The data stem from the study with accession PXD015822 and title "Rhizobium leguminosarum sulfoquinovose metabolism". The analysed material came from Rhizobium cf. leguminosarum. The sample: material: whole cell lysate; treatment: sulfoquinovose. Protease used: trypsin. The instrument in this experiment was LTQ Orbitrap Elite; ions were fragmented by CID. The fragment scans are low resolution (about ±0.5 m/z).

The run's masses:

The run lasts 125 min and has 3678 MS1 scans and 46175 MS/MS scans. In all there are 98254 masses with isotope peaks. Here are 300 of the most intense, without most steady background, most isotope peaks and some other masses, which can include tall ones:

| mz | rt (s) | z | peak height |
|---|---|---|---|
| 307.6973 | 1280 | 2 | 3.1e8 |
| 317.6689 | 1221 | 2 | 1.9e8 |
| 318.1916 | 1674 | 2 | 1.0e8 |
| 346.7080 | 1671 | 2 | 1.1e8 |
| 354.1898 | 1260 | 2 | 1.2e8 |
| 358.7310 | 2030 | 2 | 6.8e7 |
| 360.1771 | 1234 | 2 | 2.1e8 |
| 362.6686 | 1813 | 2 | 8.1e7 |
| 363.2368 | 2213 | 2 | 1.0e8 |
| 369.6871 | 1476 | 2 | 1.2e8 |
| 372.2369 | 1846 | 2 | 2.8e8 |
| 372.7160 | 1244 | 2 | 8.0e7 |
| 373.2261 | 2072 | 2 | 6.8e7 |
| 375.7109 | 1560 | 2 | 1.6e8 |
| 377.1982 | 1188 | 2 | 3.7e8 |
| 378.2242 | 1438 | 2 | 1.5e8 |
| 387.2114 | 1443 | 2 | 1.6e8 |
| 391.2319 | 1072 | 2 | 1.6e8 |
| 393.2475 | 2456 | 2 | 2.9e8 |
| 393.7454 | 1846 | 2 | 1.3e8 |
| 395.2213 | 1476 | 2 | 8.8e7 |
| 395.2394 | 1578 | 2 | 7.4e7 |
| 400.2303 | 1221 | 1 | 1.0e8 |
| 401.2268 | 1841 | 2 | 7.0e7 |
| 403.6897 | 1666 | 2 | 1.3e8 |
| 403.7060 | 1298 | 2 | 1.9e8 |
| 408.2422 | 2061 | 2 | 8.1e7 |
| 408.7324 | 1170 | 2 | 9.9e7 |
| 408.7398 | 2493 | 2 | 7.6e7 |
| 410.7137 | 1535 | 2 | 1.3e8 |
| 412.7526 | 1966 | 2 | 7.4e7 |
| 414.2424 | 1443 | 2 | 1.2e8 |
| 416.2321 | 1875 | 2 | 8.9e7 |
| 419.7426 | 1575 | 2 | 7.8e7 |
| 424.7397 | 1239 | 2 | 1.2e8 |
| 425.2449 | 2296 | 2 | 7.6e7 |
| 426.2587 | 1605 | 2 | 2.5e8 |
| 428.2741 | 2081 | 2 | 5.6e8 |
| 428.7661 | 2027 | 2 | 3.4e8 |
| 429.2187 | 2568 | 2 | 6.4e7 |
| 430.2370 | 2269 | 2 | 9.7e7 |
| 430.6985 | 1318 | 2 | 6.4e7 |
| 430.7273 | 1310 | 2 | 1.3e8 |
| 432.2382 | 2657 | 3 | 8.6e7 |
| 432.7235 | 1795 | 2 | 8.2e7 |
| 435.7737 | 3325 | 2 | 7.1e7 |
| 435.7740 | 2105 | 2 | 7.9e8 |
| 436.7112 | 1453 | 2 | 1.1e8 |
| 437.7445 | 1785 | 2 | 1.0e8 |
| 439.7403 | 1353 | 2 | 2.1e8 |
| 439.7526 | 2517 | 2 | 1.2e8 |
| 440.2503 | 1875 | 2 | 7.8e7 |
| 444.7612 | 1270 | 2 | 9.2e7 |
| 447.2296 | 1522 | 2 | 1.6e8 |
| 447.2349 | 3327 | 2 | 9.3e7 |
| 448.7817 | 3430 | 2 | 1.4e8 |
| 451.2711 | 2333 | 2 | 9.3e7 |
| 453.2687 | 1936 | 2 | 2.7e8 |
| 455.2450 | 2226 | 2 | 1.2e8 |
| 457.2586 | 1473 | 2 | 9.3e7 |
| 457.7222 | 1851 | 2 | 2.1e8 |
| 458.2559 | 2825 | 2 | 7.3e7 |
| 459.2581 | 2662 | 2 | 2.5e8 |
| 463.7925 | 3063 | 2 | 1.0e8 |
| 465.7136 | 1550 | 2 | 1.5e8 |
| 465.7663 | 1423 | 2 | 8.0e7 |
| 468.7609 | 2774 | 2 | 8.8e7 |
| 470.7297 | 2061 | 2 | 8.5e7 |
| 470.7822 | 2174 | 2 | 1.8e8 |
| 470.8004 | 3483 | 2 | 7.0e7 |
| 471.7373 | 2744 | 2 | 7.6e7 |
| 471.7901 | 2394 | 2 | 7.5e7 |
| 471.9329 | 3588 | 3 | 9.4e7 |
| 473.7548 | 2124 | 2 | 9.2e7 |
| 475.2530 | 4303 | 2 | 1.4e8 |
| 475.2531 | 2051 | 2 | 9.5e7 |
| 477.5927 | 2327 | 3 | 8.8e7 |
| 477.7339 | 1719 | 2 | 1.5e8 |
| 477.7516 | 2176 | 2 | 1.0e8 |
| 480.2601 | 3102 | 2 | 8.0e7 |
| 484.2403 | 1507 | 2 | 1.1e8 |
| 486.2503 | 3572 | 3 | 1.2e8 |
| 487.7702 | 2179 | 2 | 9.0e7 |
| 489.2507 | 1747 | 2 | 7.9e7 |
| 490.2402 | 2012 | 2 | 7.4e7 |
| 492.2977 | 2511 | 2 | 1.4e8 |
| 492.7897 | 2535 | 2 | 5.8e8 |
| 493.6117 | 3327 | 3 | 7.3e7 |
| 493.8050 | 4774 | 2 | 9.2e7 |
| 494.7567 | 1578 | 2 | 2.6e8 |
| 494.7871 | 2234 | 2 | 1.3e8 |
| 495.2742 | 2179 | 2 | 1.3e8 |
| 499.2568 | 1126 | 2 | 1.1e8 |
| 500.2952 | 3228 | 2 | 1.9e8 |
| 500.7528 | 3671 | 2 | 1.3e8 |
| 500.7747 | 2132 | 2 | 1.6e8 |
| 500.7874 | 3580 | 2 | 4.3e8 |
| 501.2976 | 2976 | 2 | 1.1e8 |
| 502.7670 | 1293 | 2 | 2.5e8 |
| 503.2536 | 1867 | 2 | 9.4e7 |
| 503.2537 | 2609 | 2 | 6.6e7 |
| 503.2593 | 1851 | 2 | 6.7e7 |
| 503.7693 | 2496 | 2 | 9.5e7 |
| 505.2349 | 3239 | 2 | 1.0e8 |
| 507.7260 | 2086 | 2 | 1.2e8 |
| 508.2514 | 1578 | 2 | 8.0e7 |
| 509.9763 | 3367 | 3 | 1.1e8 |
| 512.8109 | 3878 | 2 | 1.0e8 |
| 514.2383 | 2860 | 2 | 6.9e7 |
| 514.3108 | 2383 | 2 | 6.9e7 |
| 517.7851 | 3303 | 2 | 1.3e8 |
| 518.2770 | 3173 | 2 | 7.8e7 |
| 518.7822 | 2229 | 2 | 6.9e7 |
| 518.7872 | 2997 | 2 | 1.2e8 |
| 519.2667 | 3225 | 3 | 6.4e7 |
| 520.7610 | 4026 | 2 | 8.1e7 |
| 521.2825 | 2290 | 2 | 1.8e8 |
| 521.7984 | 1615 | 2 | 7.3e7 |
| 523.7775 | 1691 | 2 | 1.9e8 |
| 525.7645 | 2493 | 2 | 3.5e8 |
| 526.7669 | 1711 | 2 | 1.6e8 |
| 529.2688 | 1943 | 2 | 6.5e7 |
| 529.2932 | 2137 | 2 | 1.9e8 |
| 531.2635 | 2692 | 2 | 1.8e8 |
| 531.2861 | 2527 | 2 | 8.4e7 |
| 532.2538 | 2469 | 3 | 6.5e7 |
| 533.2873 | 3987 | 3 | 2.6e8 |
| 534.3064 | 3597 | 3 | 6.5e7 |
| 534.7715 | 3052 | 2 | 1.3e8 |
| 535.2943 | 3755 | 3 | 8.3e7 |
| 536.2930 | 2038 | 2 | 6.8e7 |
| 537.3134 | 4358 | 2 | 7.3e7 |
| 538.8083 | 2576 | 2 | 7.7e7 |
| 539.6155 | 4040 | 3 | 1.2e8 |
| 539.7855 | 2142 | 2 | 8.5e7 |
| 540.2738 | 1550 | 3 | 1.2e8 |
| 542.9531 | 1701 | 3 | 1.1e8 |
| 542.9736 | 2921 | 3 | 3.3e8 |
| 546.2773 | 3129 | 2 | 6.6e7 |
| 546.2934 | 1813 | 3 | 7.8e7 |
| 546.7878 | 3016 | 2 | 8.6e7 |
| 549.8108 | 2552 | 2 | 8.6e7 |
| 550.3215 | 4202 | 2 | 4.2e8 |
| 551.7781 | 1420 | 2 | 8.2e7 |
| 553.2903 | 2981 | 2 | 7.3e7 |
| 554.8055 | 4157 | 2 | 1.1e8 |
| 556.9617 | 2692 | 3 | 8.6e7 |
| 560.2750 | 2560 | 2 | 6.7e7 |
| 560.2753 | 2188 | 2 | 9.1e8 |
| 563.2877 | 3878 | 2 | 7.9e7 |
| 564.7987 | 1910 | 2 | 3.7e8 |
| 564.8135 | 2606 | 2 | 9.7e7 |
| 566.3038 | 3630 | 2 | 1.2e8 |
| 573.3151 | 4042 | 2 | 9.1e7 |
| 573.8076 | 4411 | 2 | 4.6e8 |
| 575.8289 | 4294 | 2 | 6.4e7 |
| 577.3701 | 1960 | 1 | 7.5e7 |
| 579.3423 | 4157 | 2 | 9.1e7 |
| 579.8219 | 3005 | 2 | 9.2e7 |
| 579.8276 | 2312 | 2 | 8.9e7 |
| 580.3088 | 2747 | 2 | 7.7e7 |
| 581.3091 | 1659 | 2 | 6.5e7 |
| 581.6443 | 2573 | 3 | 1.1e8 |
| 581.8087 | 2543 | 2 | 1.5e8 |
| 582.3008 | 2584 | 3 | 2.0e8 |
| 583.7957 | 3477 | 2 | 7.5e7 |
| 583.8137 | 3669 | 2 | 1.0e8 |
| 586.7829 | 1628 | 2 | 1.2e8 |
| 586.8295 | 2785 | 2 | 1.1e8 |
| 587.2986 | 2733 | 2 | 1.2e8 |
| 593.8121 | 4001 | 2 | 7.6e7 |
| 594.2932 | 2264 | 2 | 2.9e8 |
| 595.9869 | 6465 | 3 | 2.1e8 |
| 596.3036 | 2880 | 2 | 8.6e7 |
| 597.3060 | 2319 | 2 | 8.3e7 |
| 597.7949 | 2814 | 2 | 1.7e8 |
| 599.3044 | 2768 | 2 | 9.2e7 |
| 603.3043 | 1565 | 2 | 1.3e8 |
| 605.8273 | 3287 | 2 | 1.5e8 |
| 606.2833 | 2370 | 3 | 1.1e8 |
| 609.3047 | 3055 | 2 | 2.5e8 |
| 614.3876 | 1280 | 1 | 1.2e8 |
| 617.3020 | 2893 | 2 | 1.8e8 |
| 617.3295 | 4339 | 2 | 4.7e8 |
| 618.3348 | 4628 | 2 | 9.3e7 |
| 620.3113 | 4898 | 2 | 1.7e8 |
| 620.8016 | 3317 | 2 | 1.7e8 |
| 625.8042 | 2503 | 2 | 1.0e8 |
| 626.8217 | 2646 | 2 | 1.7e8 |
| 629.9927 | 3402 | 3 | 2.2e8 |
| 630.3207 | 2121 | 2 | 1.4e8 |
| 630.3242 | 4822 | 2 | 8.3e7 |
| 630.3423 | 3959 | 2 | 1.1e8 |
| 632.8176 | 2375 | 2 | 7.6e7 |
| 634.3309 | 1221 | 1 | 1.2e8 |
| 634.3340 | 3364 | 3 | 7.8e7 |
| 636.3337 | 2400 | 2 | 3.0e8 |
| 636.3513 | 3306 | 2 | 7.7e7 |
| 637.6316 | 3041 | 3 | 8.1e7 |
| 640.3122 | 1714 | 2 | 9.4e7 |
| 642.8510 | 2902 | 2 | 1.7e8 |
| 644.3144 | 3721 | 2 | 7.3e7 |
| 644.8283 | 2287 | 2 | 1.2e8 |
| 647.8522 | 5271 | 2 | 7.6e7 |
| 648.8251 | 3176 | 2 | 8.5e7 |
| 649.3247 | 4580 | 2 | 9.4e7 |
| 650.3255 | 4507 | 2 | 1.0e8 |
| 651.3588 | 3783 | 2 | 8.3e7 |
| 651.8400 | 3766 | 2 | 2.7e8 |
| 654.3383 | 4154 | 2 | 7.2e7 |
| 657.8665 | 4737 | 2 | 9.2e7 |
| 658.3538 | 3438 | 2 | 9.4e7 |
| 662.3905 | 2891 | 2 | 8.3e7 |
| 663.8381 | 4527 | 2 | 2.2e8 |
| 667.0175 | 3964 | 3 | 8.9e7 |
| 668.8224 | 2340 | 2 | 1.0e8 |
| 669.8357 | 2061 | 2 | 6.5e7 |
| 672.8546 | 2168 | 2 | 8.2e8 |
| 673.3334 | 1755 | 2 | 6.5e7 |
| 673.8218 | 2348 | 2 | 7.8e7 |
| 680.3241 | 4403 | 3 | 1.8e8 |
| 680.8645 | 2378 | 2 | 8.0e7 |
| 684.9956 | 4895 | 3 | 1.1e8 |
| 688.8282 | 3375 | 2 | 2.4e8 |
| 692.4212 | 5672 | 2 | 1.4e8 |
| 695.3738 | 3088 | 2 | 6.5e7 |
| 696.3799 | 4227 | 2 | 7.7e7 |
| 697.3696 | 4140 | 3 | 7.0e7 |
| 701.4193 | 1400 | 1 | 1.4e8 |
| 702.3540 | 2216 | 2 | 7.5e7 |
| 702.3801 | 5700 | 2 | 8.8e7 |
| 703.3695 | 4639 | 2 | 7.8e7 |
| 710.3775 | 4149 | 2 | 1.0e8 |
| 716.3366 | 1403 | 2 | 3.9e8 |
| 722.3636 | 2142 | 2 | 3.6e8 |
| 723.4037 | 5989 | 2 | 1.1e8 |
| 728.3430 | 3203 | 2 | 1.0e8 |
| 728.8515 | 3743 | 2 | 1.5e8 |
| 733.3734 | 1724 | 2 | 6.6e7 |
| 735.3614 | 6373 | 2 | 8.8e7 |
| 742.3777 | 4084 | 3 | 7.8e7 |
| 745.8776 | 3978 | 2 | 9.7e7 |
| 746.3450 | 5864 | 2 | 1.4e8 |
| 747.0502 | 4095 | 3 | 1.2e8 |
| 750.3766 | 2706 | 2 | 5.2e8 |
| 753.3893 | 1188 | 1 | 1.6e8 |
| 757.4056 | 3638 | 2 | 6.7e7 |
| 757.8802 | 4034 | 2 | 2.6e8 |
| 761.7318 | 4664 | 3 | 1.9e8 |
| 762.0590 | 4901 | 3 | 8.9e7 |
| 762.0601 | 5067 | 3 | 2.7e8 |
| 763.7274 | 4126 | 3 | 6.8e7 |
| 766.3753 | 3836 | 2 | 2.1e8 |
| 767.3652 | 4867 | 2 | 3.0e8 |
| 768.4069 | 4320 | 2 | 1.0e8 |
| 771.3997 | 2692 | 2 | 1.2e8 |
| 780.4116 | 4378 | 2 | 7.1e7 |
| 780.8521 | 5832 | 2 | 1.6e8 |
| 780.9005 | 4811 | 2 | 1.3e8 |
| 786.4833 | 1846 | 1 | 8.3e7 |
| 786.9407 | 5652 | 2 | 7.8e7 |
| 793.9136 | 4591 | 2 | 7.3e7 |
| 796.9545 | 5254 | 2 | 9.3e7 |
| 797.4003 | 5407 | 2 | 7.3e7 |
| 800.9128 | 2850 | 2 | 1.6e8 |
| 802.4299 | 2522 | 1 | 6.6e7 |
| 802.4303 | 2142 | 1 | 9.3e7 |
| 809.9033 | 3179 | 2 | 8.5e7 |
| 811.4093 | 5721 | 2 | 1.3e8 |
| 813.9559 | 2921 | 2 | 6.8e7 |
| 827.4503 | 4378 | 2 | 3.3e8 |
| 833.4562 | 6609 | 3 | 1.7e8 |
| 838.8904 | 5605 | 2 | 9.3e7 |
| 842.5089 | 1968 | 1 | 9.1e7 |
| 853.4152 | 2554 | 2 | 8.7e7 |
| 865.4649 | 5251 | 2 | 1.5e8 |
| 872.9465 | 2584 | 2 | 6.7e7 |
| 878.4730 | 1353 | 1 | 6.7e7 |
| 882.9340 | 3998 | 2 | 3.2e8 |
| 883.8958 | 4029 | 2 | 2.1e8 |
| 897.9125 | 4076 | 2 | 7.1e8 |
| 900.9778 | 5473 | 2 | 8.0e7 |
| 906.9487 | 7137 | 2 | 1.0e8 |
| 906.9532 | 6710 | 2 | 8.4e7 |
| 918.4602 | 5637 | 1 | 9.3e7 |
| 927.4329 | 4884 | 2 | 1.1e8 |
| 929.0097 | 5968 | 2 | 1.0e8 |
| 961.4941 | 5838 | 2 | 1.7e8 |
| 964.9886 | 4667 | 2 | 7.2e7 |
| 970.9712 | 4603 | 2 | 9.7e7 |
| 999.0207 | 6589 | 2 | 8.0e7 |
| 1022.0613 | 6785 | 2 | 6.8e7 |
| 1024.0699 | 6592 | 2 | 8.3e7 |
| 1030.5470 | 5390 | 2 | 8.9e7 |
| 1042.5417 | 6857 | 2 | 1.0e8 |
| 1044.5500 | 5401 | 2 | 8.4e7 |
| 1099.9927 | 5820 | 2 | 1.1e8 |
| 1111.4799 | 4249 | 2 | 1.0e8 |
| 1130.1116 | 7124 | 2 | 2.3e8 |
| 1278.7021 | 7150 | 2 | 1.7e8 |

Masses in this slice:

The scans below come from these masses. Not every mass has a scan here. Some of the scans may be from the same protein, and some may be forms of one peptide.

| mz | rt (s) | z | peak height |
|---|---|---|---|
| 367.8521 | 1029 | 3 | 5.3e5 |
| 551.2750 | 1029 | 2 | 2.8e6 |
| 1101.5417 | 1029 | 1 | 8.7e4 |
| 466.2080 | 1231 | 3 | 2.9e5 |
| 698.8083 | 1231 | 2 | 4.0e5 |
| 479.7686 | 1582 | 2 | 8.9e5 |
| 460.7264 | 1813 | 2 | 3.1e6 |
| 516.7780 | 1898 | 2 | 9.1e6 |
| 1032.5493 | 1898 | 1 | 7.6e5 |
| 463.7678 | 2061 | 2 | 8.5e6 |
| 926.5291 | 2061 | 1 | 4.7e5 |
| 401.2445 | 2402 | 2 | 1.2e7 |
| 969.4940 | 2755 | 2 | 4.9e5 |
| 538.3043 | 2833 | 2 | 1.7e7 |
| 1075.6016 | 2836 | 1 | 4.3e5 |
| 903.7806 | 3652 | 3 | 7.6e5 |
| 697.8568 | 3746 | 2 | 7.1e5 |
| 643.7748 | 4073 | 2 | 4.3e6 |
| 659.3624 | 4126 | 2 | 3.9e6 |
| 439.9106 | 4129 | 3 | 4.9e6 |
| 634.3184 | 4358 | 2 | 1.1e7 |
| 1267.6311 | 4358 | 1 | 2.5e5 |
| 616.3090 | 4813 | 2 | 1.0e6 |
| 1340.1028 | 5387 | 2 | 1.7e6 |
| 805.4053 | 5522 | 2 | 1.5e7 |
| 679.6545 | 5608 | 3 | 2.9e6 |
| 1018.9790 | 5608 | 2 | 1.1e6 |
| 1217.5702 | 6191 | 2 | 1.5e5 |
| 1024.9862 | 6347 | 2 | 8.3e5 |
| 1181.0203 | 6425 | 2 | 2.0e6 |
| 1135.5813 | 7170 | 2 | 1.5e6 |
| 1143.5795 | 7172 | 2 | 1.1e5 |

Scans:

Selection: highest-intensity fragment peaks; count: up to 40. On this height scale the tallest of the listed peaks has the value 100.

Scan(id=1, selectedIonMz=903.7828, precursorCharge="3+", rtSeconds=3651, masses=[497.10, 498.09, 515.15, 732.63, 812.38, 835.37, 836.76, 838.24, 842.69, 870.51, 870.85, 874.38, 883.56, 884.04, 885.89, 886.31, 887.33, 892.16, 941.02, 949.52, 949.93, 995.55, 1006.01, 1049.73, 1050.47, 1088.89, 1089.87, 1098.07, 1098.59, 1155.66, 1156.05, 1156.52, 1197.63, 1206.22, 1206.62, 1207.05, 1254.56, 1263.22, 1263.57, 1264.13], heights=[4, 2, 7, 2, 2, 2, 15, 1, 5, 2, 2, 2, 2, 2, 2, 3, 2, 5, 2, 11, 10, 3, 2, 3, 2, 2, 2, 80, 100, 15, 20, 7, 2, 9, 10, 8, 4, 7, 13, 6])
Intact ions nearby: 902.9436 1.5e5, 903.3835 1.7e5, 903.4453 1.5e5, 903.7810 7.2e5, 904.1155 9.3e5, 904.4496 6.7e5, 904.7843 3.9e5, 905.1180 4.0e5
Explained peaks:
995.55 y9
870.51 y16^2
949.52 y18^2
1006.01 y19^2
1049.73 y20^2
1098.07 y21^2
1156.05 y22^2
1206.22 y23^2
1263.57 y24^2
842.69 y24^3
515.15 b5
812.38 b8
497.10 b5-H2O
836.76 y24-H2O^3 or y24-NH3^3
498.09 b5-H2O 13C
Peptide call: ALNTDPSISATTATLQEPEHGLSEAR (90%)
Protein: Trehalose utilization protein ThuA (A4U53_24455, A0A179BRC8, Rhizobium leguminosarum)

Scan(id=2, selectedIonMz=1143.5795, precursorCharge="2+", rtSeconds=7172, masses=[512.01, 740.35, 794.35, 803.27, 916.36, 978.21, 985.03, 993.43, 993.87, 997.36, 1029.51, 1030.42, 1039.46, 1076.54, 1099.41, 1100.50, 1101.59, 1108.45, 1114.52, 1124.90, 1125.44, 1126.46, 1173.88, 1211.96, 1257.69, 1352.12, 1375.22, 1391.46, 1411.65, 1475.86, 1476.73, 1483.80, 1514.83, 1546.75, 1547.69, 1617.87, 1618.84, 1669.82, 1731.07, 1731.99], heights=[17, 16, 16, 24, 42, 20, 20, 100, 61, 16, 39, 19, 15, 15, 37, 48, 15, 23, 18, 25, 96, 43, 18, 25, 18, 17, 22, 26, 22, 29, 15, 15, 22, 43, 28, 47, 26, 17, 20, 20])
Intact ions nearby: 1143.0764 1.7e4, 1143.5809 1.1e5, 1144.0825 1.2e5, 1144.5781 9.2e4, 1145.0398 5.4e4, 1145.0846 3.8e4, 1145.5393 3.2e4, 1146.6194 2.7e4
Explained peaks:
803.27 y7
916.36 y8
1029.51 y9
1100.50 y10
1475.86 y13
1546.75 y14
1617.87 y15
1731.07 y16
993.43 y19^2
740.35 b8
1257.69 b13
1483.80 b15
1669.82 b17
794.35 b9-NH3
1030.42 y9 13C
1101.59 y10 13C
1476.73 y13 13C
1547.69 y14 13C
1618.84 y15 13C
1731.99 y16 13C
Peptide call: N(+0.98)GQPSALAADM(+15.99)IALLDALDIEK (65%); or NGQ(+0.98)PSALAADM(+15.99)IALLDALDIEK (5%)
Localization is not certain.
Protein: Alpha/beta hydrolase (CUJ84_Chr002556, A0A2K9Z484, Rhizobium leguminosarum), if the peptide is right

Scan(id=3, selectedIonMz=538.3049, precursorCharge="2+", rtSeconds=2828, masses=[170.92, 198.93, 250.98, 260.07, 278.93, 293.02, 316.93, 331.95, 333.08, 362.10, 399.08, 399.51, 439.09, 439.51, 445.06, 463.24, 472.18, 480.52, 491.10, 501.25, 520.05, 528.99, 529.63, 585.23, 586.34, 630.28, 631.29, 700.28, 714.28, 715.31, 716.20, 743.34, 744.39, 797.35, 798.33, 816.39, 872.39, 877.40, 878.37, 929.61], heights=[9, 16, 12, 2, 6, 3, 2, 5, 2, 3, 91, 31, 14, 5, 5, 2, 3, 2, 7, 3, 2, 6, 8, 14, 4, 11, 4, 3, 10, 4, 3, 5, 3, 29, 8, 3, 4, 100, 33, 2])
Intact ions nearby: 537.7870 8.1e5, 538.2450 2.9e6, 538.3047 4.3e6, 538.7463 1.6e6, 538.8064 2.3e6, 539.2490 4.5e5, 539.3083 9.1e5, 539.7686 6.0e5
Explained peaks:
260.07 y2
585.23 y5
293.02 y5^2
714.28 y6
877.40 y7
439.09 y7^2
198.93 b2
362.10 b3
491.10 b4
816.39 b7
170.92 a2
463.24 a4
586.34 y5 13C
715.31 y6 13C
878.37 y7 13C
Peptide call: VVYEPVELK (98%)
Protein: NADH-quinone oxidoreductase subunit C (nuoC, B5ZYL4, Rhizobium leguminosarum)

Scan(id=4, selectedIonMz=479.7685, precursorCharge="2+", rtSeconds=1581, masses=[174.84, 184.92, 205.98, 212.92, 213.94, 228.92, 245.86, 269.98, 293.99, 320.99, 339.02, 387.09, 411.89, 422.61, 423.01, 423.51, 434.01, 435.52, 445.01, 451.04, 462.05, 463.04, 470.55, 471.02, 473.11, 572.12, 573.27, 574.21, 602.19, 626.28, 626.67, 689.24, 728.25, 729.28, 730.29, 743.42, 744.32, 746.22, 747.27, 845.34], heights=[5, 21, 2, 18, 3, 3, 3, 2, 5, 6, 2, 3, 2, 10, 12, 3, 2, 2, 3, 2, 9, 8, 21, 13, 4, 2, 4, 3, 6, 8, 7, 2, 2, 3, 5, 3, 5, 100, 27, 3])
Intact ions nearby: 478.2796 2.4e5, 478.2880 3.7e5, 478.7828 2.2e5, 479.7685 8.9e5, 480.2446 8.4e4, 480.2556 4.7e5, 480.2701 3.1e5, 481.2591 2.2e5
Explained peaks:
174.84 y1
245.86 y2
473.11 y4
602.19 y5
689.24 y6
746.22 y7
845.34 y8
423.01 y8^2
212.92 b2
269.98 b3
228.92 y2-NH3
728.25 y7-H2O
339.02 b4-H2O
184.92 a2
572.12 a6
470.55 parent-H2O^2
747.27 y7 13C
Peptide call: LVGSENLAR (99%)
Protein: Glutamate racemase (murI, A0A154IBD9, Rhizobium leguminosarum)

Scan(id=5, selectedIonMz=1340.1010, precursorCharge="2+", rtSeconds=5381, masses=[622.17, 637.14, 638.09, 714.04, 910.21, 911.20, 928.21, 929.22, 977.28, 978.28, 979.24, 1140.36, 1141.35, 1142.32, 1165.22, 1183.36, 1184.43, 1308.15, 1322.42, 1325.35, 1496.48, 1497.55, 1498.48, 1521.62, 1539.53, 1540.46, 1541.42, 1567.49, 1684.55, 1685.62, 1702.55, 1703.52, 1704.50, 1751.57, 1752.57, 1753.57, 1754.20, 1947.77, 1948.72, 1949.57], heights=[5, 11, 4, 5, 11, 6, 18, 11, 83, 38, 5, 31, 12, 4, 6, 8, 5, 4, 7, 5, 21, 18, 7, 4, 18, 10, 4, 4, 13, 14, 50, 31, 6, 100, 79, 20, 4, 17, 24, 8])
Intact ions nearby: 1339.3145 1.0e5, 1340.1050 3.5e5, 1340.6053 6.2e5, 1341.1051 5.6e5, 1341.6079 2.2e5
Explained peaks:
637.14 y4
977.28 y8
1140.36 y9
1496.48 y12
1567.49 y13
1751.57 y15
1947.77 y17
928.21 b9
1183.36 b12
1539.53 b15
1702.55 b16
714.04 b7-H2O
910.21 b9-H2O
1325.35 b13-H2O
1521.62 b15-H2O
1684.55 b16-H2O
638.09 y4 13C
929.22 b9 13C
978.28 y8 13C
1141.35 y9 13C
1184.43 b12 13C
1497.55 y12 13C
1540.46 b15 13C
1685.62 b16-H2O 13C
1703.52 b16 13C
1752.57 y15 13C
1948.72 y17 13C
Peptide call: VATDEDTPVPSAC(+57.02)PVYPGADWFER (90%)
Protein: a variant or close relative of NADH-quinone oxidoreductase subunit C (nuoC, B5ZYL4, Rhizobium leguminosarum)

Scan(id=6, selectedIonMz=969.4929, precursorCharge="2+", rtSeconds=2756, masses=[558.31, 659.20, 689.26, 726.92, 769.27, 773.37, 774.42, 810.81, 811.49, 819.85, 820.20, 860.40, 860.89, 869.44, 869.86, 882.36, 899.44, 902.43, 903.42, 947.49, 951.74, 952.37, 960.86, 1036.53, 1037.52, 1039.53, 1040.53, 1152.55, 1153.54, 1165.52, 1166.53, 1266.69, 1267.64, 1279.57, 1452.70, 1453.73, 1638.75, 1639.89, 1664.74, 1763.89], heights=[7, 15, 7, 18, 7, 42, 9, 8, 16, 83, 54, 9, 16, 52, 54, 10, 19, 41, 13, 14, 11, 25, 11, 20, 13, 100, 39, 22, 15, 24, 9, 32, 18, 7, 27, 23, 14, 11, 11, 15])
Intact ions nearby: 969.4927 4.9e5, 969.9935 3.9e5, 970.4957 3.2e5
Explained peaks:
558.31 y5
773.37 y7
902.43 y8
1039.53 y9
1152.55 y10
1266.69 y11
1452.70 y13
726.92 y13^2
1638.75 y14
819.85 y14^2
869.86 y15^2
899.44 b8
1036.53 b9
1165.52 b10
1279.57 b11
1664.74 b15
1763.89 b16
689.26 y12-H2O^2
860.40 y15-H2O^2
769.27 b7-NH3
882.36 b8-NH3 or b16^2
774.42 y7 13C
903.42 y8 13C
1037.52 b9 13C
1040.53 y9 13C
1153.54 y10 13C
1166.53 b10 13C
1267.64 y11 13C
1453.73 y13 13C
1639.89 y14 13C
Peptide call: TVVWGENIHENTNGIVR (45%); or TVVWGENIHENTNAVVR (45%)
More than one sequence is compatible with the scan.

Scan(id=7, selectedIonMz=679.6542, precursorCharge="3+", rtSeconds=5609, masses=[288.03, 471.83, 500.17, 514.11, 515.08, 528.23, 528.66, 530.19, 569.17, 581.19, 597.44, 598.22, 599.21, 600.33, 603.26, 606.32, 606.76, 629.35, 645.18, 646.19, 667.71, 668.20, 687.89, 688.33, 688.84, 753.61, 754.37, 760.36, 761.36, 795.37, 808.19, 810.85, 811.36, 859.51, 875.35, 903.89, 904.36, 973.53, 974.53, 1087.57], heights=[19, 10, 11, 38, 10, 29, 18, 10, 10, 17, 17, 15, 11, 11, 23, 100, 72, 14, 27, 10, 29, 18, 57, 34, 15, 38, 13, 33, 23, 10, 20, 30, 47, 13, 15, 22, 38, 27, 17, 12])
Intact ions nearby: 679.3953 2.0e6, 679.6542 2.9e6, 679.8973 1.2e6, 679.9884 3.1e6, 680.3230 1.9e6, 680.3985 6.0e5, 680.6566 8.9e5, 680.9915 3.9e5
Explained peaks:
288.03 y2
500.17 y4
795.37 y7
471.83 y8^2
528.23 y9^2
606.32 y11^2
687.89 y12^2
753.61 y13^2
811.36 y14^2
904.36 y15^2
603.26 y15^3
875.35 b15^2
514.11 b4-H2O
645.18 b5-H2O
760.36 b13-H2O^2
515.08 b4-H2O 13C
646.19 b5-H2O 13C
Peptide call: ETWDMYGVLFTGHPDLR (99%)
Protein: NADH-quinone oxidoreductase subunit C (nuoC, B5ZYL4, Rhizobium leguminosarum)

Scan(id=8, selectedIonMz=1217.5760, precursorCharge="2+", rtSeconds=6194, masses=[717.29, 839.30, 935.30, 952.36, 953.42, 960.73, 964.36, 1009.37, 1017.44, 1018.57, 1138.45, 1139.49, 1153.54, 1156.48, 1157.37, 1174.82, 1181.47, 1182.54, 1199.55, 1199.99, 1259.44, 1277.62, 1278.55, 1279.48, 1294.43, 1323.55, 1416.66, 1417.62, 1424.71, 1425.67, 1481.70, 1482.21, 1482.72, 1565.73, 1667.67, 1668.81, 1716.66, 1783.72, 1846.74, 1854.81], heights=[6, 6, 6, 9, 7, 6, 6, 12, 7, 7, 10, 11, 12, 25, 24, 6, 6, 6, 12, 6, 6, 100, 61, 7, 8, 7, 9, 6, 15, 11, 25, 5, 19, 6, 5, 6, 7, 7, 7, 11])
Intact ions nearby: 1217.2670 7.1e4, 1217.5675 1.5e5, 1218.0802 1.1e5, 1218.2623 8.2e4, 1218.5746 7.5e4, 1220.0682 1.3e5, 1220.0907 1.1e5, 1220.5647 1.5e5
Explained peaks:
717.29 y6
1017.44 y9
1277.62 y11
1424.71 y12
1481.70 y13
1667.67 y15
952.36 b9
1009.37 b10
1156.48 b11
1416.66 b13
1716.66 b16
1259.44 y11-H2O
1138.45 b11-H2O
1139.49 b11-NH3
1278.55 y11 13C
1417.62 b13 13C
1425.67 y12 13C
1668.81 y15 13C
Peptide call: GFIYVADDAGFPYGGWEEQALK selected as M+1 (90%)
Protein: Glutamate racemase (murI, A0A154IBD9, Rhizobium leguminosarum)

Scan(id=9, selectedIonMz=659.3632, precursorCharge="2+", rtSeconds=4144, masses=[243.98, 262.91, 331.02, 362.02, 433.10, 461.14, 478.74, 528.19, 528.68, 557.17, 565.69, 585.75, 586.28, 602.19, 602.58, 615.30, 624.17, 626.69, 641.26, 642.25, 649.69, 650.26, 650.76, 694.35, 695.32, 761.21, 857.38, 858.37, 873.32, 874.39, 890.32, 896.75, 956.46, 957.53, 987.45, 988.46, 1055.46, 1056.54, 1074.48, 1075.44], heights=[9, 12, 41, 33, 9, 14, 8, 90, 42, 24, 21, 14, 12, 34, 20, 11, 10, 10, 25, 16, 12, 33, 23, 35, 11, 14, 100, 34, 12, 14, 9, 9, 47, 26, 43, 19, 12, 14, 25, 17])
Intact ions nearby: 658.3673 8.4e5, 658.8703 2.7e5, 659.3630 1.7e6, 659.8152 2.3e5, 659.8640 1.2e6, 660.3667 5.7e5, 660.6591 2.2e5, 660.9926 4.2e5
Explained peaks:
243.98 y2
331.02 y3
557.17 y5
694.35 y6
857.38 y7
956.46 y8
478.74 y8^2
1055.46 y9
528.19 y9^2
585.75 y10^2
262.91 b2
362.02 b3
461.14 b4
624.17 b5
761.21 b6
874.39 b7
987.45 b8
1074.48 b9
1056.54 b9-H2O
433.10 a4
650.26 parent-H2O^2
695.32 y6 13C
858.37 y7 13C
957.53 y8 13C
988.46 b8 13C
1075.44 b9 13C
Peptide call: FDVVYHLLSPK (99%)
Protein: NADH-quinone oxidoreductase subunit C (nuoC, B5ZYL4, Rhizobium leguminosarum)

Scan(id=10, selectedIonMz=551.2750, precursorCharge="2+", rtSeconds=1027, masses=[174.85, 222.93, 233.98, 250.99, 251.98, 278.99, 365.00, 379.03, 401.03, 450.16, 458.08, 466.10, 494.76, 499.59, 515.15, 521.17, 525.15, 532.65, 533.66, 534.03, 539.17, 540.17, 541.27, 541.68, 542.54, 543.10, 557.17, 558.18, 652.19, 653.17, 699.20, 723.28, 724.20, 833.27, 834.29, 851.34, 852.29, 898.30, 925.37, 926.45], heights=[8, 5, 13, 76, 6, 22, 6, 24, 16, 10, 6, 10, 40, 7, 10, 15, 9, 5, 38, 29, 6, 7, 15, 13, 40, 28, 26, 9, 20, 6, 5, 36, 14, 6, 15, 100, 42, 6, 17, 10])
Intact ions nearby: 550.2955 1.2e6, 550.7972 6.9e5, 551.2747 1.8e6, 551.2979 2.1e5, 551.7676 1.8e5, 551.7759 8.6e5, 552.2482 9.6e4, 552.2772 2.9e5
Explained peaks:
466.10 y4
652.19 y6
723.28 y7
851.34 y8
494.76 y9^2
250.99 b2
379.03 b3
450.16 b4
833.27 y8-H2O
834.29 y8-NH3
233.98 b2-NH3
222.93 a2
542.54 parent-H2O^2
653.17 y6 13C
724.20 y7 13C
852.29 y8 13C
Peptide call: LHQAGEAGYR (98%)
Protein: Trehalose utilization protein ThuA (A4U53_24455, A0A179BRC8, Rhizobium leguminosarum)

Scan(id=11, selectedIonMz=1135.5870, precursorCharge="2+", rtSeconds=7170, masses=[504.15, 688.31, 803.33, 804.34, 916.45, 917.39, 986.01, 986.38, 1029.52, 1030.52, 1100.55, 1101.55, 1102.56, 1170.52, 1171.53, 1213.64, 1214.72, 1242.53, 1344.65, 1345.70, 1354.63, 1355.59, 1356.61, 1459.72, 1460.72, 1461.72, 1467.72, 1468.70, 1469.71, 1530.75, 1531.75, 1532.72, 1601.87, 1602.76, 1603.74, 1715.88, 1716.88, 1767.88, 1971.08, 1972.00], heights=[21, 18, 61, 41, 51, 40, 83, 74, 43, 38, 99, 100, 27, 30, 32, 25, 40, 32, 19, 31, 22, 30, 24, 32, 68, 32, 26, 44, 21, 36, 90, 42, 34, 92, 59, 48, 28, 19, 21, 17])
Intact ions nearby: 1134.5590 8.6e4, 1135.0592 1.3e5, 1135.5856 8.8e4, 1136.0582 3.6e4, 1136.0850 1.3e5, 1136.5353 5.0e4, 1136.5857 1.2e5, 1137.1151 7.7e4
Explained peaks: none
Peptide call: unknown

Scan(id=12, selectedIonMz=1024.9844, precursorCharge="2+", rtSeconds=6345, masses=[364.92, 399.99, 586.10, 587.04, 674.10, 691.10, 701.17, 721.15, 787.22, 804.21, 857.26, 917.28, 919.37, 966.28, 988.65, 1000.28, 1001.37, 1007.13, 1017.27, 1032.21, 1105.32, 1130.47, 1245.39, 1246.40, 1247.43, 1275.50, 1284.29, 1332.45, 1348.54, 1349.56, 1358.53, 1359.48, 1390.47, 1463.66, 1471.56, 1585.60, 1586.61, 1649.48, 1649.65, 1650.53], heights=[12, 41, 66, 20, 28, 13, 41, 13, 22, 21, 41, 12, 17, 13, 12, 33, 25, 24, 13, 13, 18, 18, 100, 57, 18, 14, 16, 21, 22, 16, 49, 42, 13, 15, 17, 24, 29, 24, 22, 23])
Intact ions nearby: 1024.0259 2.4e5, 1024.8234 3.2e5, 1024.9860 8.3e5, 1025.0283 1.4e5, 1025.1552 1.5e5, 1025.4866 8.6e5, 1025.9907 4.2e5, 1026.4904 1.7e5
Explained peaks:
399.99 y3
586.10 y4
701.17 y5
857.26 y7
1017.27 y8
1130.47 y9
1245.39 y10
1358.53 y11
1471.56 y12
1585.60 y13
364.92 b3
691.10 b6
804.21 b7
919.37 b8
1032.21 b9
1348.54 b12
1463.66 b13
1649.48 b14
1000.28 y8-NH3
674.10 b6-NH3
787.22 b7-NH3
587.04 y4 13C
1001.37 y8-NH3 13C
1246.40 y10 13C
1349.56 b12 13C
1359.48 y11 13C
1586.61 y13 13C
Peptide call: C(+57.02)GFVNLIDIC(+57.02)GVDWPQR (99%)
Protein: NADH-quinone oxidoreductase subunit C (nuoC, B5ZYL4, Rhizobium leguminosarum)

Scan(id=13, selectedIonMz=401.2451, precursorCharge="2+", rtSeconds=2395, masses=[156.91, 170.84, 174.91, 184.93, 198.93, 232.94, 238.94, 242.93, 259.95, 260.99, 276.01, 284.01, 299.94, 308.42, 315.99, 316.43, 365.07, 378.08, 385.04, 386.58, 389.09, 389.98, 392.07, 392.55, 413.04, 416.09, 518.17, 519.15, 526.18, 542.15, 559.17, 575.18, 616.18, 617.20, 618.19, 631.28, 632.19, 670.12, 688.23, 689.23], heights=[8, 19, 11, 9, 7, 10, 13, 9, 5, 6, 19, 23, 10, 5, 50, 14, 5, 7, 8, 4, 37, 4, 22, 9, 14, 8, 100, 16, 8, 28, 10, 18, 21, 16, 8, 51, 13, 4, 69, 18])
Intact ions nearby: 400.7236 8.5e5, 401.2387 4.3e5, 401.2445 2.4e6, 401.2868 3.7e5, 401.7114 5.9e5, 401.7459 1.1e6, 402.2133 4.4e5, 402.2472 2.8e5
Explained peaks:
174.91 y1
389.09 y3
518.17 y4
631.28 y5
315.99 y5^2
688.23 y6
170.84 b2
284.01 b3
413.04 b4
156.91 y1-H2O
385.04 a4
392.07 parent-H2O^2
389.98 y3 13C
519.15 y4 13C
632.19 y5 13C
689.23 y6 13C
Peptide call: LGIETLR (50%); or ALVEITR (10%); or ALDLLTR (10%)
More than one sequence is compatible with the scan.

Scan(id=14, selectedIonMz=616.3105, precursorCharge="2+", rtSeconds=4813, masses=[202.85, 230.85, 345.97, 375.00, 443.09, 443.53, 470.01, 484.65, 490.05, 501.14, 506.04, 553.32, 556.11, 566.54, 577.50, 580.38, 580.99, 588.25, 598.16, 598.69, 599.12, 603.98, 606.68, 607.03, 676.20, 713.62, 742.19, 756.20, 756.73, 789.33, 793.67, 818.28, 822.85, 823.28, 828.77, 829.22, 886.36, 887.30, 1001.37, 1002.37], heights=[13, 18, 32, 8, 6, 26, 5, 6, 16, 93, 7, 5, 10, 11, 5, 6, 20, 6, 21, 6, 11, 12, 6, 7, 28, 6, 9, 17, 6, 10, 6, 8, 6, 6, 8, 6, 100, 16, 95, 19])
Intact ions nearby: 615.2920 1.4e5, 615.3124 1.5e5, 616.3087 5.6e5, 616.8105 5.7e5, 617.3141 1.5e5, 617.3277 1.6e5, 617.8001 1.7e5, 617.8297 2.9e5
Explained peaks:
375.00 y3
490.05 y4
676.20 y5
789.33 y6
886.36 y7
443.53 y7^2
1001.37 y8
501.14 y8^2
566.54 y9^2
230.85 b2
345.97 b3
443.09 b4
556.11 b5
742.19 b6
202.85 a2
829.22 a7
887.30 y7 13C
1002.37 y8 13C
Peptide call: VMDPIWDSLR (99%)
Protein: Serine acetyltransferase (cysE, Q9L3R1, Rhizobium leguminosarum)

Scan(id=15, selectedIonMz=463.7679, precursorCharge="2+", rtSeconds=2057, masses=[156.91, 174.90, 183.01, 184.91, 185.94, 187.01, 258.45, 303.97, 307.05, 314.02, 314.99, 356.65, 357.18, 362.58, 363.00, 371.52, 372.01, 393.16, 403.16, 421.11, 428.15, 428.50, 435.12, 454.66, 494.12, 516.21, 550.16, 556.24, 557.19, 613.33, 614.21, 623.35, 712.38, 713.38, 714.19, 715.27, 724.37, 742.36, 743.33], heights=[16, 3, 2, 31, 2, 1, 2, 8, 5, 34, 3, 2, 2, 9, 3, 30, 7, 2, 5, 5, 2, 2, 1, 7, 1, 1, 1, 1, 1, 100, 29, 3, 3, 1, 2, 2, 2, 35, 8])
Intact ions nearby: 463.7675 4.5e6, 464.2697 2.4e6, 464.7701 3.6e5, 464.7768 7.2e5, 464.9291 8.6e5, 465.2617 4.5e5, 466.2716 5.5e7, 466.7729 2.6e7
Explained peaks:
174.90 y1
303.97 y2
403.16 y3
613.33 y5
307.05 y5^2
742.36 y6
371.52 y6^2
428.15 y7^2
184.91 b2
314.02 b3
623.35 b6
362.58 y6-H2O^2
156.91 a2 or y1-H2O
454.66 parent-H2O^2
614.21 y5 13C
743.33 y6 13C
Peptide call: ALEPIVER (99%)
Protein: Trehalose utilization protein ThuA (A4U53_24455, A0A179BRC8, Rhizobium leguminosarum)

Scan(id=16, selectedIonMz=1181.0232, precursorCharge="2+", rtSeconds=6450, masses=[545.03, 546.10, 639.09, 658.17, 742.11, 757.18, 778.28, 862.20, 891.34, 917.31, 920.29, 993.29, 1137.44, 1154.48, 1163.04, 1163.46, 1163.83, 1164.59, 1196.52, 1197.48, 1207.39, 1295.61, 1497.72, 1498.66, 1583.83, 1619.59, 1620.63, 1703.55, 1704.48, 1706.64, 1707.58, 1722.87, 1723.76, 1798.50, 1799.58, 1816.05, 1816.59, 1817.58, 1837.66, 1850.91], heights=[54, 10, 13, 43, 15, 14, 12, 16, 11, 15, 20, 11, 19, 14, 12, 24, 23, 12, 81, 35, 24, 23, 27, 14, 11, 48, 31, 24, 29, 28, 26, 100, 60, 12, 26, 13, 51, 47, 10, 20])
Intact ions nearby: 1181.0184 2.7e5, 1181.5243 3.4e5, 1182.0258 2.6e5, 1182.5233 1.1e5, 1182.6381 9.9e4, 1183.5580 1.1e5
Explained peaks:
545.03 y5
658.17 y6
757.18 y7
920.29 y8
1207.39 y11
1619.59 y14
1706.64 y15
1837.66 y16
993.29 y17^2
742.11 b6
1154.48 b9
1703.55 b14
1816.59 b15
1799.58 b15-NH3
546.10 y5 13C
1620.63 y14 13C
1704.48 b14 13C
1707.58 y15 13C
1817.58 b15 13C
Peptide call: NFDFMSPWEGTEYVLPGDEK (90%)
Protein: a variant or close relative of NADH-quinone oxidoreductase subunit C (nuoC, B5ZYL4, Rhizobium leguminosarum)

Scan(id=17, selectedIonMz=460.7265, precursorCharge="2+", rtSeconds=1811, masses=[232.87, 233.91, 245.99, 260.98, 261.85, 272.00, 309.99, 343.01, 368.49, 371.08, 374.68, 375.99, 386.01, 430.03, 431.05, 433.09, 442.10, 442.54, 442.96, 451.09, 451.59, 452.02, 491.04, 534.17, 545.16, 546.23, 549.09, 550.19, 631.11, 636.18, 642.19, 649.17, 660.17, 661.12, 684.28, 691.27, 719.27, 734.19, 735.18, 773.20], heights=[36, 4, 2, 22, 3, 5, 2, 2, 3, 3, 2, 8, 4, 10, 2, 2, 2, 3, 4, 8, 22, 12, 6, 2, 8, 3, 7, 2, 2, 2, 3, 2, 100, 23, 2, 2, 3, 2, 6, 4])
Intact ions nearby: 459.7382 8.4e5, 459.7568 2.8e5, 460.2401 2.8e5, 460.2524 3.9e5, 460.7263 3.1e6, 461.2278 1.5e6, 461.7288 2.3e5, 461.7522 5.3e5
Explained peaks:
272.00 y2
430.03 y4
545.16 y5
660.17 y6
773.20 y7
260.98 b2
375.99 b3
491.04 b4
649.17 b6
642.19 y6-H2O
631.11 b6-H2O
232.87 a2
451.59 parent-H2O^2
431.05 y4 13C
546.23 y5 13C
661.12 y6 13C
Peptide call: FLDDGTPR (99%)
Protein: a variant or close relative of Alpha/beta hydrolase (CUJ84_Chr002556, A0A2K9Z484, Rhizobium leguminosarum)

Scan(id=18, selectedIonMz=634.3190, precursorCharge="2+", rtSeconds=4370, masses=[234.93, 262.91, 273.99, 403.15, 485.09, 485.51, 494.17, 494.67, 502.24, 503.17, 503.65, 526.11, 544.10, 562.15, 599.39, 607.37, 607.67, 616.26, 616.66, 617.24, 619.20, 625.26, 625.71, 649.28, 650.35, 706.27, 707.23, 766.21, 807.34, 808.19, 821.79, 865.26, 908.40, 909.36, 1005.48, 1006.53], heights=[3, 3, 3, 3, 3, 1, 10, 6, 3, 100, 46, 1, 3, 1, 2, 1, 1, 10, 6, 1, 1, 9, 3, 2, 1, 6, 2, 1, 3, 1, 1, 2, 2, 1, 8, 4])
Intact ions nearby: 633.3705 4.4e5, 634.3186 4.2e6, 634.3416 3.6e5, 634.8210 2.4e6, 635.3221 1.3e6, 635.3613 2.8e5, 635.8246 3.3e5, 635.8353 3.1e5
Explained peaks:
273.99 y2
403.15 y3
502.24 y4
649.28 y5
706.27 y6
807.34 y7
908.40 y8
1005.48 y9
503.17 y9^2
262.91 b2
562.15 b5
619.20 b6
766.21 b7
865.26 b8
485.09 y4-NH3
494.17 y9-H2O^2
544.10 b5-H2O
234.93 a2
625.26 parent-H2O^2
650.35 y5 13C
707.23 y6 13C
808.19 y7 13C
909.36 y8 13C
1006.53 y9 13C
Peptide call: DFPTTGFVEVR (99%)
Protein: NADH-quinone oxidoreductase subunit C (nuoC, B5ZYL4, Rhizobium leguminosarum)

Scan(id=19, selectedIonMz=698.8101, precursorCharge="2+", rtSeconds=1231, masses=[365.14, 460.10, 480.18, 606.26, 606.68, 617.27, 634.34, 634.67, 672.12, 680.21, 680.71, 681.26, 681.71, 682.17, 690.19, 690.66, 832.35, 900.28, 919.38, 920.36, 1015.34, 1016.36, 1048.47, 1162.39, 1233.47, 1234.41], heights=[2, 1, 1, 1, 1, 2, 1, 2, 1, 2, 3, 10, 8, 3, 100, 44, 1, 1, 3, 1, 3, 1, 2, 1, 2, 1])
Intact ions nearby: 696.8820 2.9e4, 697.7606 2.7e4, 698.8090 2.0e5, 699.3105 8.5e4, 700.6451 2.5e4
Explained peaks:
365.14 y3
480.18 y4
617.27 y5
919.38 y8
460.10 b4-H2O
1015.34 b9-NH3
1233.47 b11-NH3
690.19 parent-H2O^2
690.66 parent-NH3^2
920.36 y8 13C
1016.36 b9-NH3 13C
1234.41 b11-NH3 13C
Peptide call: QGYESNTHDFAK (99%)
Protein: Alpha/beta hydrolase (CUJ84_Chr002556, A0A2K9Z484, Rhizobium leguminosarum)

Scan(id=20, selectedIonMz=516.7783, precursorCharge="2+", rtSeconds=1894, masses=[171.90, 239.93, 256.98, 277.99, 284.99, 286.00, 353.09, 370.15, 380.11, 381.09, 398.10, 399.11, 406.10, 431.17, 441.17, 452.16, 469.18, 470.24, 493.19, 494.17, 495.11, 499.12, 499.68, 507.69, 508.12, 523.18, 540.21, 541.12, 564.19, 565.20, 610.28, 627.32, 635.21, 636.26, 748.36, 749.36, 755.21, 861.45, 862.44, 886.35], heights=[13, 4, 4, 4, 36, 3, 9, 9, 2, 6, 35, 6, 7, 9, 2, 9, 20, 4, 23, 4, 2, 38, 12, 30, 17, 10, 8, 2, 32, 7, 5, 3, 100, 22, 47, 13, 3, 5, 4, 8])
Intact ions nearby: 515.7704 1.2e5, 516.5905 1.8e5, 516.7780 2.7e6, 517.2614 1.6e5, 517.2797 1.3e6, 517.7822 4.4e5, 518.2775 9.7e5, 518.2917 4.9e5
Explained peaks:
277.99 y2
406.10 y3
493.19 y4
564.19 y5
635.21 y6
748.36 y7
861.45 y8
431.17 y8^2
171.90 b2
284.99 b3
398.10 b4
469.18 b5
540.21 b6
627.32 b7
755.21 b8
886.35 b9
380.11 b4-H2O
381.09 b4-NH3
452.16 b5-NH3
523.18 b6-NH3
610.28 b7-NH3
256.98 a3
370.15 a4
441.17 a5
507.69 parent-H2O^2
399.11 b4 13C
470.24 b5 13C
494.17 y4 13C
541.12 b6 13C
565.20 y5 13C
636.26 y6 13C
749.36 y7 13C
862.44 y8 13C
Peptide call: GNLIAASQMK (99%)
Protein: NADH-quinone oxidoreductase subunit C (nuoC, B5ZYL4, Rhizobium leguminosarum)

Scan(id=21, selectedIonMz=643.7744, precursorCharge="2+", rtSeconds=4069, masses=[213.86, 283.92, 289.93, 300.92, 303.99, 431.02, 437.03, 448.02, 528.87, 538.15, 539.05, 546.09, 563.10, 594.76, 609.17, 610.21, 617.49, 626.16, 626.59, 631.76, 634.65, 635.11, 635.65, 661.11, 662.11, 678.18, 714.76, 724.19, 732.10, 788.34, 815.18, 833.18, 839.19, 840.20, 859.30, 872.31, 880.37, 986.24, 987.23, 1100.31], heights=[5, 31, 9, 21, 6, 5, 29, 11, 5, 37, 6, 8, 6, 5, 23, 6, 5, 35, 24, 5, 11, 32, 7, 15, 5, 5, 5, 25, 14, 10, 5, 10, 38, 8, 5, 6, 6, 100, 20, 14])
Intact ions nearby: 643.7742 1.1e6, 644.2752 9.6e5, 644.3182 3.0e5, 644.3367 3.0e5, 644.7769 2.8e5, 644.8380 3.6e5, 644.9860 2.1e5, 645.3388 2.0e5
Explained peaks:
289.93 y2
437.03 y3
538.15 y4
609.17 y5
724.19 y6
839.19 y7
986.24 y8
1100.31 y9
300.92 b2
448.02 b3
563.10 b4
678.18 b5
283.92 b2-NH3
431.02 b3-NH3
546.09 b4-NH3
661.11 b5-NH3
732.10 b6-NH3
833.18 b7-NH3
635.11 parent-H2O^2
539.05 y4 13C
610.21 y5 13C
662.11 b5-NH3 13C
840.20 y7 13C
987.23 y8 13C
Peptide call: WNFDDATFDR (99%)
Protein: Alpha/beta hydrolase (CUJ84_Chr002556, A0A2K9Z484, Rhizobium leguminosarum)

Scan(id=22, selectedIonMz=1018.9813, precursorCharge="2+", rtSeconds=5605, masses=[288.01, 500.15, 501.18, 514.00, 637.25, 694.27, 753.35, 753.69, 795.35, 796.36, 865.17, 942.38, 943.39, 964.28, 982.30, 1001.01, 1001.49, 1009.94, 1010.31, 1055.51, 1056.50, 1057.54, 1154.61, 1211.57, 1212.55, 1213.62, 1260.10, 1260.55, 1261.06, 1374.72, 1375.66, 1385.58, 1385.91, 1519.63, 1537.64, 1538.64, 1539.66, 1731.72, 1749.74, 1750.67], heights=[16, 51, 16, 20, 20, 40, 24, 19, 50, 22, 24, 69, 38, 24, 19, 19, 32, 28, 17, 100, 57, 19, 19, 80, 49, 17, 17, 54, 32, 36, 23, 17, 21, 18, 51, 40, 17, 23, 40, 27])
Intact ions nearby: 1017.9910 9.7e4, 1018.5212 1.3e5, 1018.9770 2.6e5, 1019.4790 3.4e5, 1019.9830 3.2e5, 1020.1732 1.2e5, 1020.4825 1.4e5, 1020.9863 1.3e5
The same neutral mass as scan 7, in a different charge state and at about the same time. The peaks in common include scan 7's y2, y4, y7 and y13^2.
Explained peaks:
288.01 y2
500.15 y4
637.25 y5
694.27 y6
795.35 y7
942.38 y8
1055.51 y9
1154.61 y10
1211.57 y11
1374.72 y12
753.35 y13^2
982.30 b8
1537.64 b13
1749.74 b15
514.00 b4-H2O
865.17 b7-H2O
964.28 b8-H2O
1519.63 b13-H2O
1731.72 b15-H2O
1009.94 parent-H2O^2
501.18 y4 13C
796.36 y7 13C
943.39 y8 13C
1056.50 y9 13C
1212.55 y11 13C
1375.66 y12 13C
1538.64 b13 13C
1750.67 b15 13C
Peptide call: ETWDMYGVLFTGHPDLR (99%)
Protein: NADH-quinone oxidoreductase subunit C (nuoC, B5ZYL4, Rhizobium leguminosarum)

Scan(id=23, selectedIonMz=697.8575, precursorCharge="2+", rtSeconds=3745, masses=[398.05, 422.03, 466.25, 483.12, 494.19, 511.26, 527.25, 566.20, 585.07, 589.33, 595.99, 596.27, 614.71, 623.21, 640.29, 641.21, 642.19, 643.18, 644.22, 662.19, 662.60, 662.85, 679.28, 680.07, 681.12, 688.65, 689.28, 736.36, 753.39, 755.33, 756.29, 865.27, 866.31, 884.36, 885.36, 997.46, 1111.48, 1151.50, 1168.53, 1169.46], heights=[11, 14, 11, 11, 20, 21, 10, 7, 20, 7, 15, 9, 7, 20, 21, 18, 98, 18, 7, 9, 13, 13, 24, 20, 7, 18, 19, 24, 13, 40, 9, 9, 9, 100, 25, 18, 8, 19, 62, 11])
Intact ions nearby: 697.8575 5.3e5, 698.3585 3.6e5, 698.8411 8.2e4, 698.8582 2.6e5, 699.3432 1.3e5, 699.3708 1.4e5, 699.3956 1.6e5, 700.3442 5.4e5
Explained peaks:
422.03 y3
642.19 y5
755.33 y6
884.36 y7
997.46 y8
1111.48 y9
1168.53 y10
398.05 b4
511.26 b5
640.29 b6
753.39 b7
866.31 y7-H2O
1151.50 y10-NH3
494.19 b5-NH3
623.21 b6-NH3
736.36 b7-NH3
585.07 y4 or y10^2
688.65 parent-H2O^2
643.18 y5 13C
756.29 y6 13C
885.36 y7 13C
1169.46 y10 13C
Peptide call: ILGNIEIGYC(+57.02)SR (99%)
Protein: Serine acetyltransferase (cysE, Q9L3R1, Rhizobium leguminosarum)

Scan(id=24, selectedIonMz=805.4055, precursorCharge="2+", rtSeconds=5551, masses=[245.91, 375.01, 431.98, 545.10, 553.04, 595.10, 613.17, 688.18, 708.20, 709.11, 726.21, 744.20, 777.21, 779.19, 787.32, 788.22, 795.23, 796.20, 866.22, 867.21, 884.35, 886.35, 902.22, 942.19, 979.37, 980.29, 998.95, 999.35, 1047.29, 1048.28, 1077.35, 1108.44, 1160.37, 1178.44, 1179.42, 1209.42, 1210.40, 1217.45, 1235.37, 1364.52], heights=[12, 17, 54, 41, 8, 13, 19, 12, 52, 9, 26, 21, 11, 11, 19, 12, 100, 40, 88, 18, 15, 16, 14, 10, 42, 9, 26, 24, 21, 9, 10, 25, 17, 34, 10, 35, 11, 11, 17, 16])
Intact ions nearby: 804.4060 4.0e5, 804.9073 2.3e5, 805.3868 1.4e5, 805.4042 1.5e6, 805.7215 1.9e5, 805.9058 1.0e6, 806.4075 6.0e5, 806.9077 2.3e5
Explained peaks:
245.91 y2
375.01 y3
431.98 y4
545.10 y5
708.20 y6
795.23 y7
866.22 y8
979.37 y9
1108.44 y10
1209.42 y11
744.20 b7
902.22 b9
1178.44 b11
1235.37 b12
1364.52 b13
777.21 y7-H2O
688.18 y13-H2O^2
613.17 b6-H2O
726.21 b7-H2O
884.35 b9-H2O
1047.29 b10-H2O
1160.37 b11-H2O
1217.45 b12-H2O
709.11 y6 13C
867.21 y8 13C
980.29 y9 13C
1048.28 b10-H2O 13C
1179.42 b11 13C
1210.40 y11 13C
Peptide call: SEALTELASYLGEAR (99%)
Protein: NADH-quinone oxidoreductase subunit C (nuoC, B5ZYL4, Rhizobium leguminosarum)

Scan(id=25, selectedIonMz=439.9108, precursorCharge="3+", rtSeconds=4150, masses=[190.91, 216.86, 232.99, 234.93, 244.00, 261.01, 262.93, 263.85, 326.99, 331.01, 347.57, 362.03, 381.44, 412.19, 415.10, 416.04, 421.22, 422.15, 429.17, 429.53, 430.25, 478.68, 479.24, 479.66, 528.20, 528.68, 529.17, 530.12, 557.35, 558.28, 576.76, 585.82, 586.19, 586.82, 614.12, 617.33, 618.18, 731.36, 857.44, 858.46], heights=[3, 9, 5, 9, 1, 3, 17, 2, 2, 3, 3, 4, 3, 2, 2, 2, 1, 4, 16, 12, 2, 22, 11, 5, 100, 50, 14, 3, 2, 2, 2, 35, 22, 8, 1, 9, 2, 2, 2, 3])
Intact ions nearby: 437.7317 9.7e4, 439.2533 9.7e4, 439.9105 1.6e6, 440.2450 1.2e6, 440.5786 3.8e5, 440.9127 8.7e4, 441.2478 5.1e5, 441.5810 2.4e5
The same neutral mass as scan 9, in a different charge state and at about the same time. Recurring here: scan 9's b3, y2, y3, y5, y7, y8^2, y9^2 and y10^2.
Explained peaks:
244.00 y2
331.01 y3
557.35 y5
347.57 y6^2
857.44 y7
429.17 y7^2
478.68 y8^2
528.20 y9^2
585.82 y10^2
262.93 b2
362.03 b3
576.76 y10-H2O^2
234.93 a2
Peptide call: FDVVYHLLSPK (99%)
Protein: NADH-quinone oxidoreductase subunit C (nuoC, B5ZYL4, Rhizobium leguminosarum)

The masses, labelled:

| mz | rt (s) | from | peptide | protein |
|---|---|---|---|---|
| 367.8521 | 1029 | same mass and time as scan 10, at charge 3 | LHQAGEAGYR | Trehalose utilization protein ThuA (A0A179BRC8) |
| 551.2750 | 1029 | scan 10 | LHQAGEAGYR | Trehalose utilization protein ThuA (A0A179BRC8) |
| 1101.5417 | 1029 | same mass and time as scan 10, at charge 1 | LHQAGEAGYR | Trehalose utilization protein ThuA (A0A179BRC8) |
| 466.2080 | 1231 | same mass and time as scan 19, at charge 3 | QGYESNTHDFAK | Alpha/beta hydrolase (A0A2K9Z484) |
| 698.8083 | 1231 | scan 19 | QGYESNTHDFAK | Alpha/beta hydrolase (A0A2K9Z484) |
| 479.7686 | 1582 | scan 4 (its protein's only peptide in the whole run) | LVGSENLAR | murI (rests on one peptide) |
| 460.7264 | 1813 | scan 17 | FLDDGTPR | a variant or close relative of Alpha/beta hydrolase (A0A2K9Z484) |
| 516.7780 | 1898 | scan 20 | GNLIAASQMK | nuoC |
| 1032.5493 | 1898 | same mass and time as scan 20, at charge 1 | GNLIAASQMK | nuoC |
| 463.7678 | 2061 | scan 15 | ALEPIVER | Trehalose utilization protein ThuA (A0A179BRC8) |
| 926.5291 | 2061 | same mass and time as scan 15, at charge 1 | ALEPIVER | Trehalose utilization protein ThuA (A0A179BRC8) |
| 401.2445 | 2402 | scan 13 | LGIETLR (uncertain) | - |
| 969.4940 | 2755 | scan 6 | TVVWGENIHENTNGIVR (only a guess) | - |
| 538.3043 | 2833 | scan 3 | VVYEPVELK | nuoC |
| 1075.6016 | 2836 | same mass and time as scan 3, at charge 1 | VVYEPVELK | nuoC |
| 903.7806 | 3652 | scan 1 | ALNTDPSISATTATLQEPEHGLSEAR | Trehalose utilization protein ThuA (A0A179BRC8) |
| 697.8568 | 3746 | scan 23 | ILGNIEIGYC(+57.02)SR | cysE |
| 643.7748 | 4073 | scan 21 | WNFDDATFDR | Alpha/beta hydrolase (A0A2K9Z484) |
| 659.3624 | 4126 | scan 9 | FDVVYHLLSPK | nuoC |
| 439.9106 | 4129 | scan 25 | FDVVYHLLSPK | nuoC |
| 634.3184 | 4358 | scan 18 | DFPTTGFVEVR | nuoC |
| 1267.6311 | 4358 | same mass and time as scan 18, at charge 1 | DFPTTGFVEVR | nuoC |
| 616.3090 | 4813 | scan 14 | VMDPIWDSLR | cysE |
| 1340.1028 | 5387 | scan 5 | VATDEDTPVPSAC(+57.02)PVYPGADWFER | a variant or close relative of nuoC |
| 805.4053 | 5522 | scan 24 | SEALTELASYLGEAR | nuoC |
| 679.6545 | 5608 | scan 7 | ETWDMYGVLFTGHPDLR | nuoC |
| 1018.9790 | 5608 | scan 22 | ETWDMYGVLFTGHPDLR | nuoC |
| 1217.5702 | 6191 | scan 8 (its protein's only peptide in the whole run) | GFIYVADDAGFPYGGWEEQALK selected as M+1 | murI (rests on one peptide) |
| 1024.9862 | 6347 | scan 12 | C(+57.02)GFVNLIDIC(+57.02)GVDWPQR | nuoC |
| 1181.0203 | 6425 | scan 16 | NFDFMSPWEGTEYVLPGDEK | a variant or close relative of nuoC |
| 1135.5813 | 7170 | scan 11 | not assigned | - |
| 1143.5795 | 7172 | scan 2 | N(+0.98)GQPSALAADM(+15.99)IALLDALDIEK (uncertain) | Alpha/beta hydrolase (A0A2K9Z484), if the peptide is right |

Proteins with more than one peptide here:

- Scans 1, 10 and 15: 3 peptides of Trehalose utilization protein ThuA (A4U53_24455, A0A179BRC8, Rhizobium leguminosarum). These scans cover residues 35-60, 241-248 and 252-261 of its 261 residues.
- Scans 3, 5, 7, 9, 12, 16, 18, 20, 22, 24 and 25: 9 peptides of NADH-quinone oxidoreductase subunit C (nuoC, B5ZYL4, Rhizobium leguminosarum) or of its close relatives.
- Scans 4 and 8: 2 peptides of Glutamate racemase (murI, A0A154IBD9, Rhizobium leguminosarum). These scans cover residues 35-56 and 147-155 of its 267 residues.
- Scans 14 and 23: 2 peptides of Serine acetyltransferase (cysE, Q9L3R1, Rhizobium leguminosarum). These scans cover residues 53-62 and 256-267 of its 312 residues.
- Scans 17, 19 and 21: 3 peptides of Alpha/beta hydrolase (CUJ84_Chr002556, A0A2K9Z484, Rhizobium leguminosarum) or of its close relatives. Scan 2 may belong here too.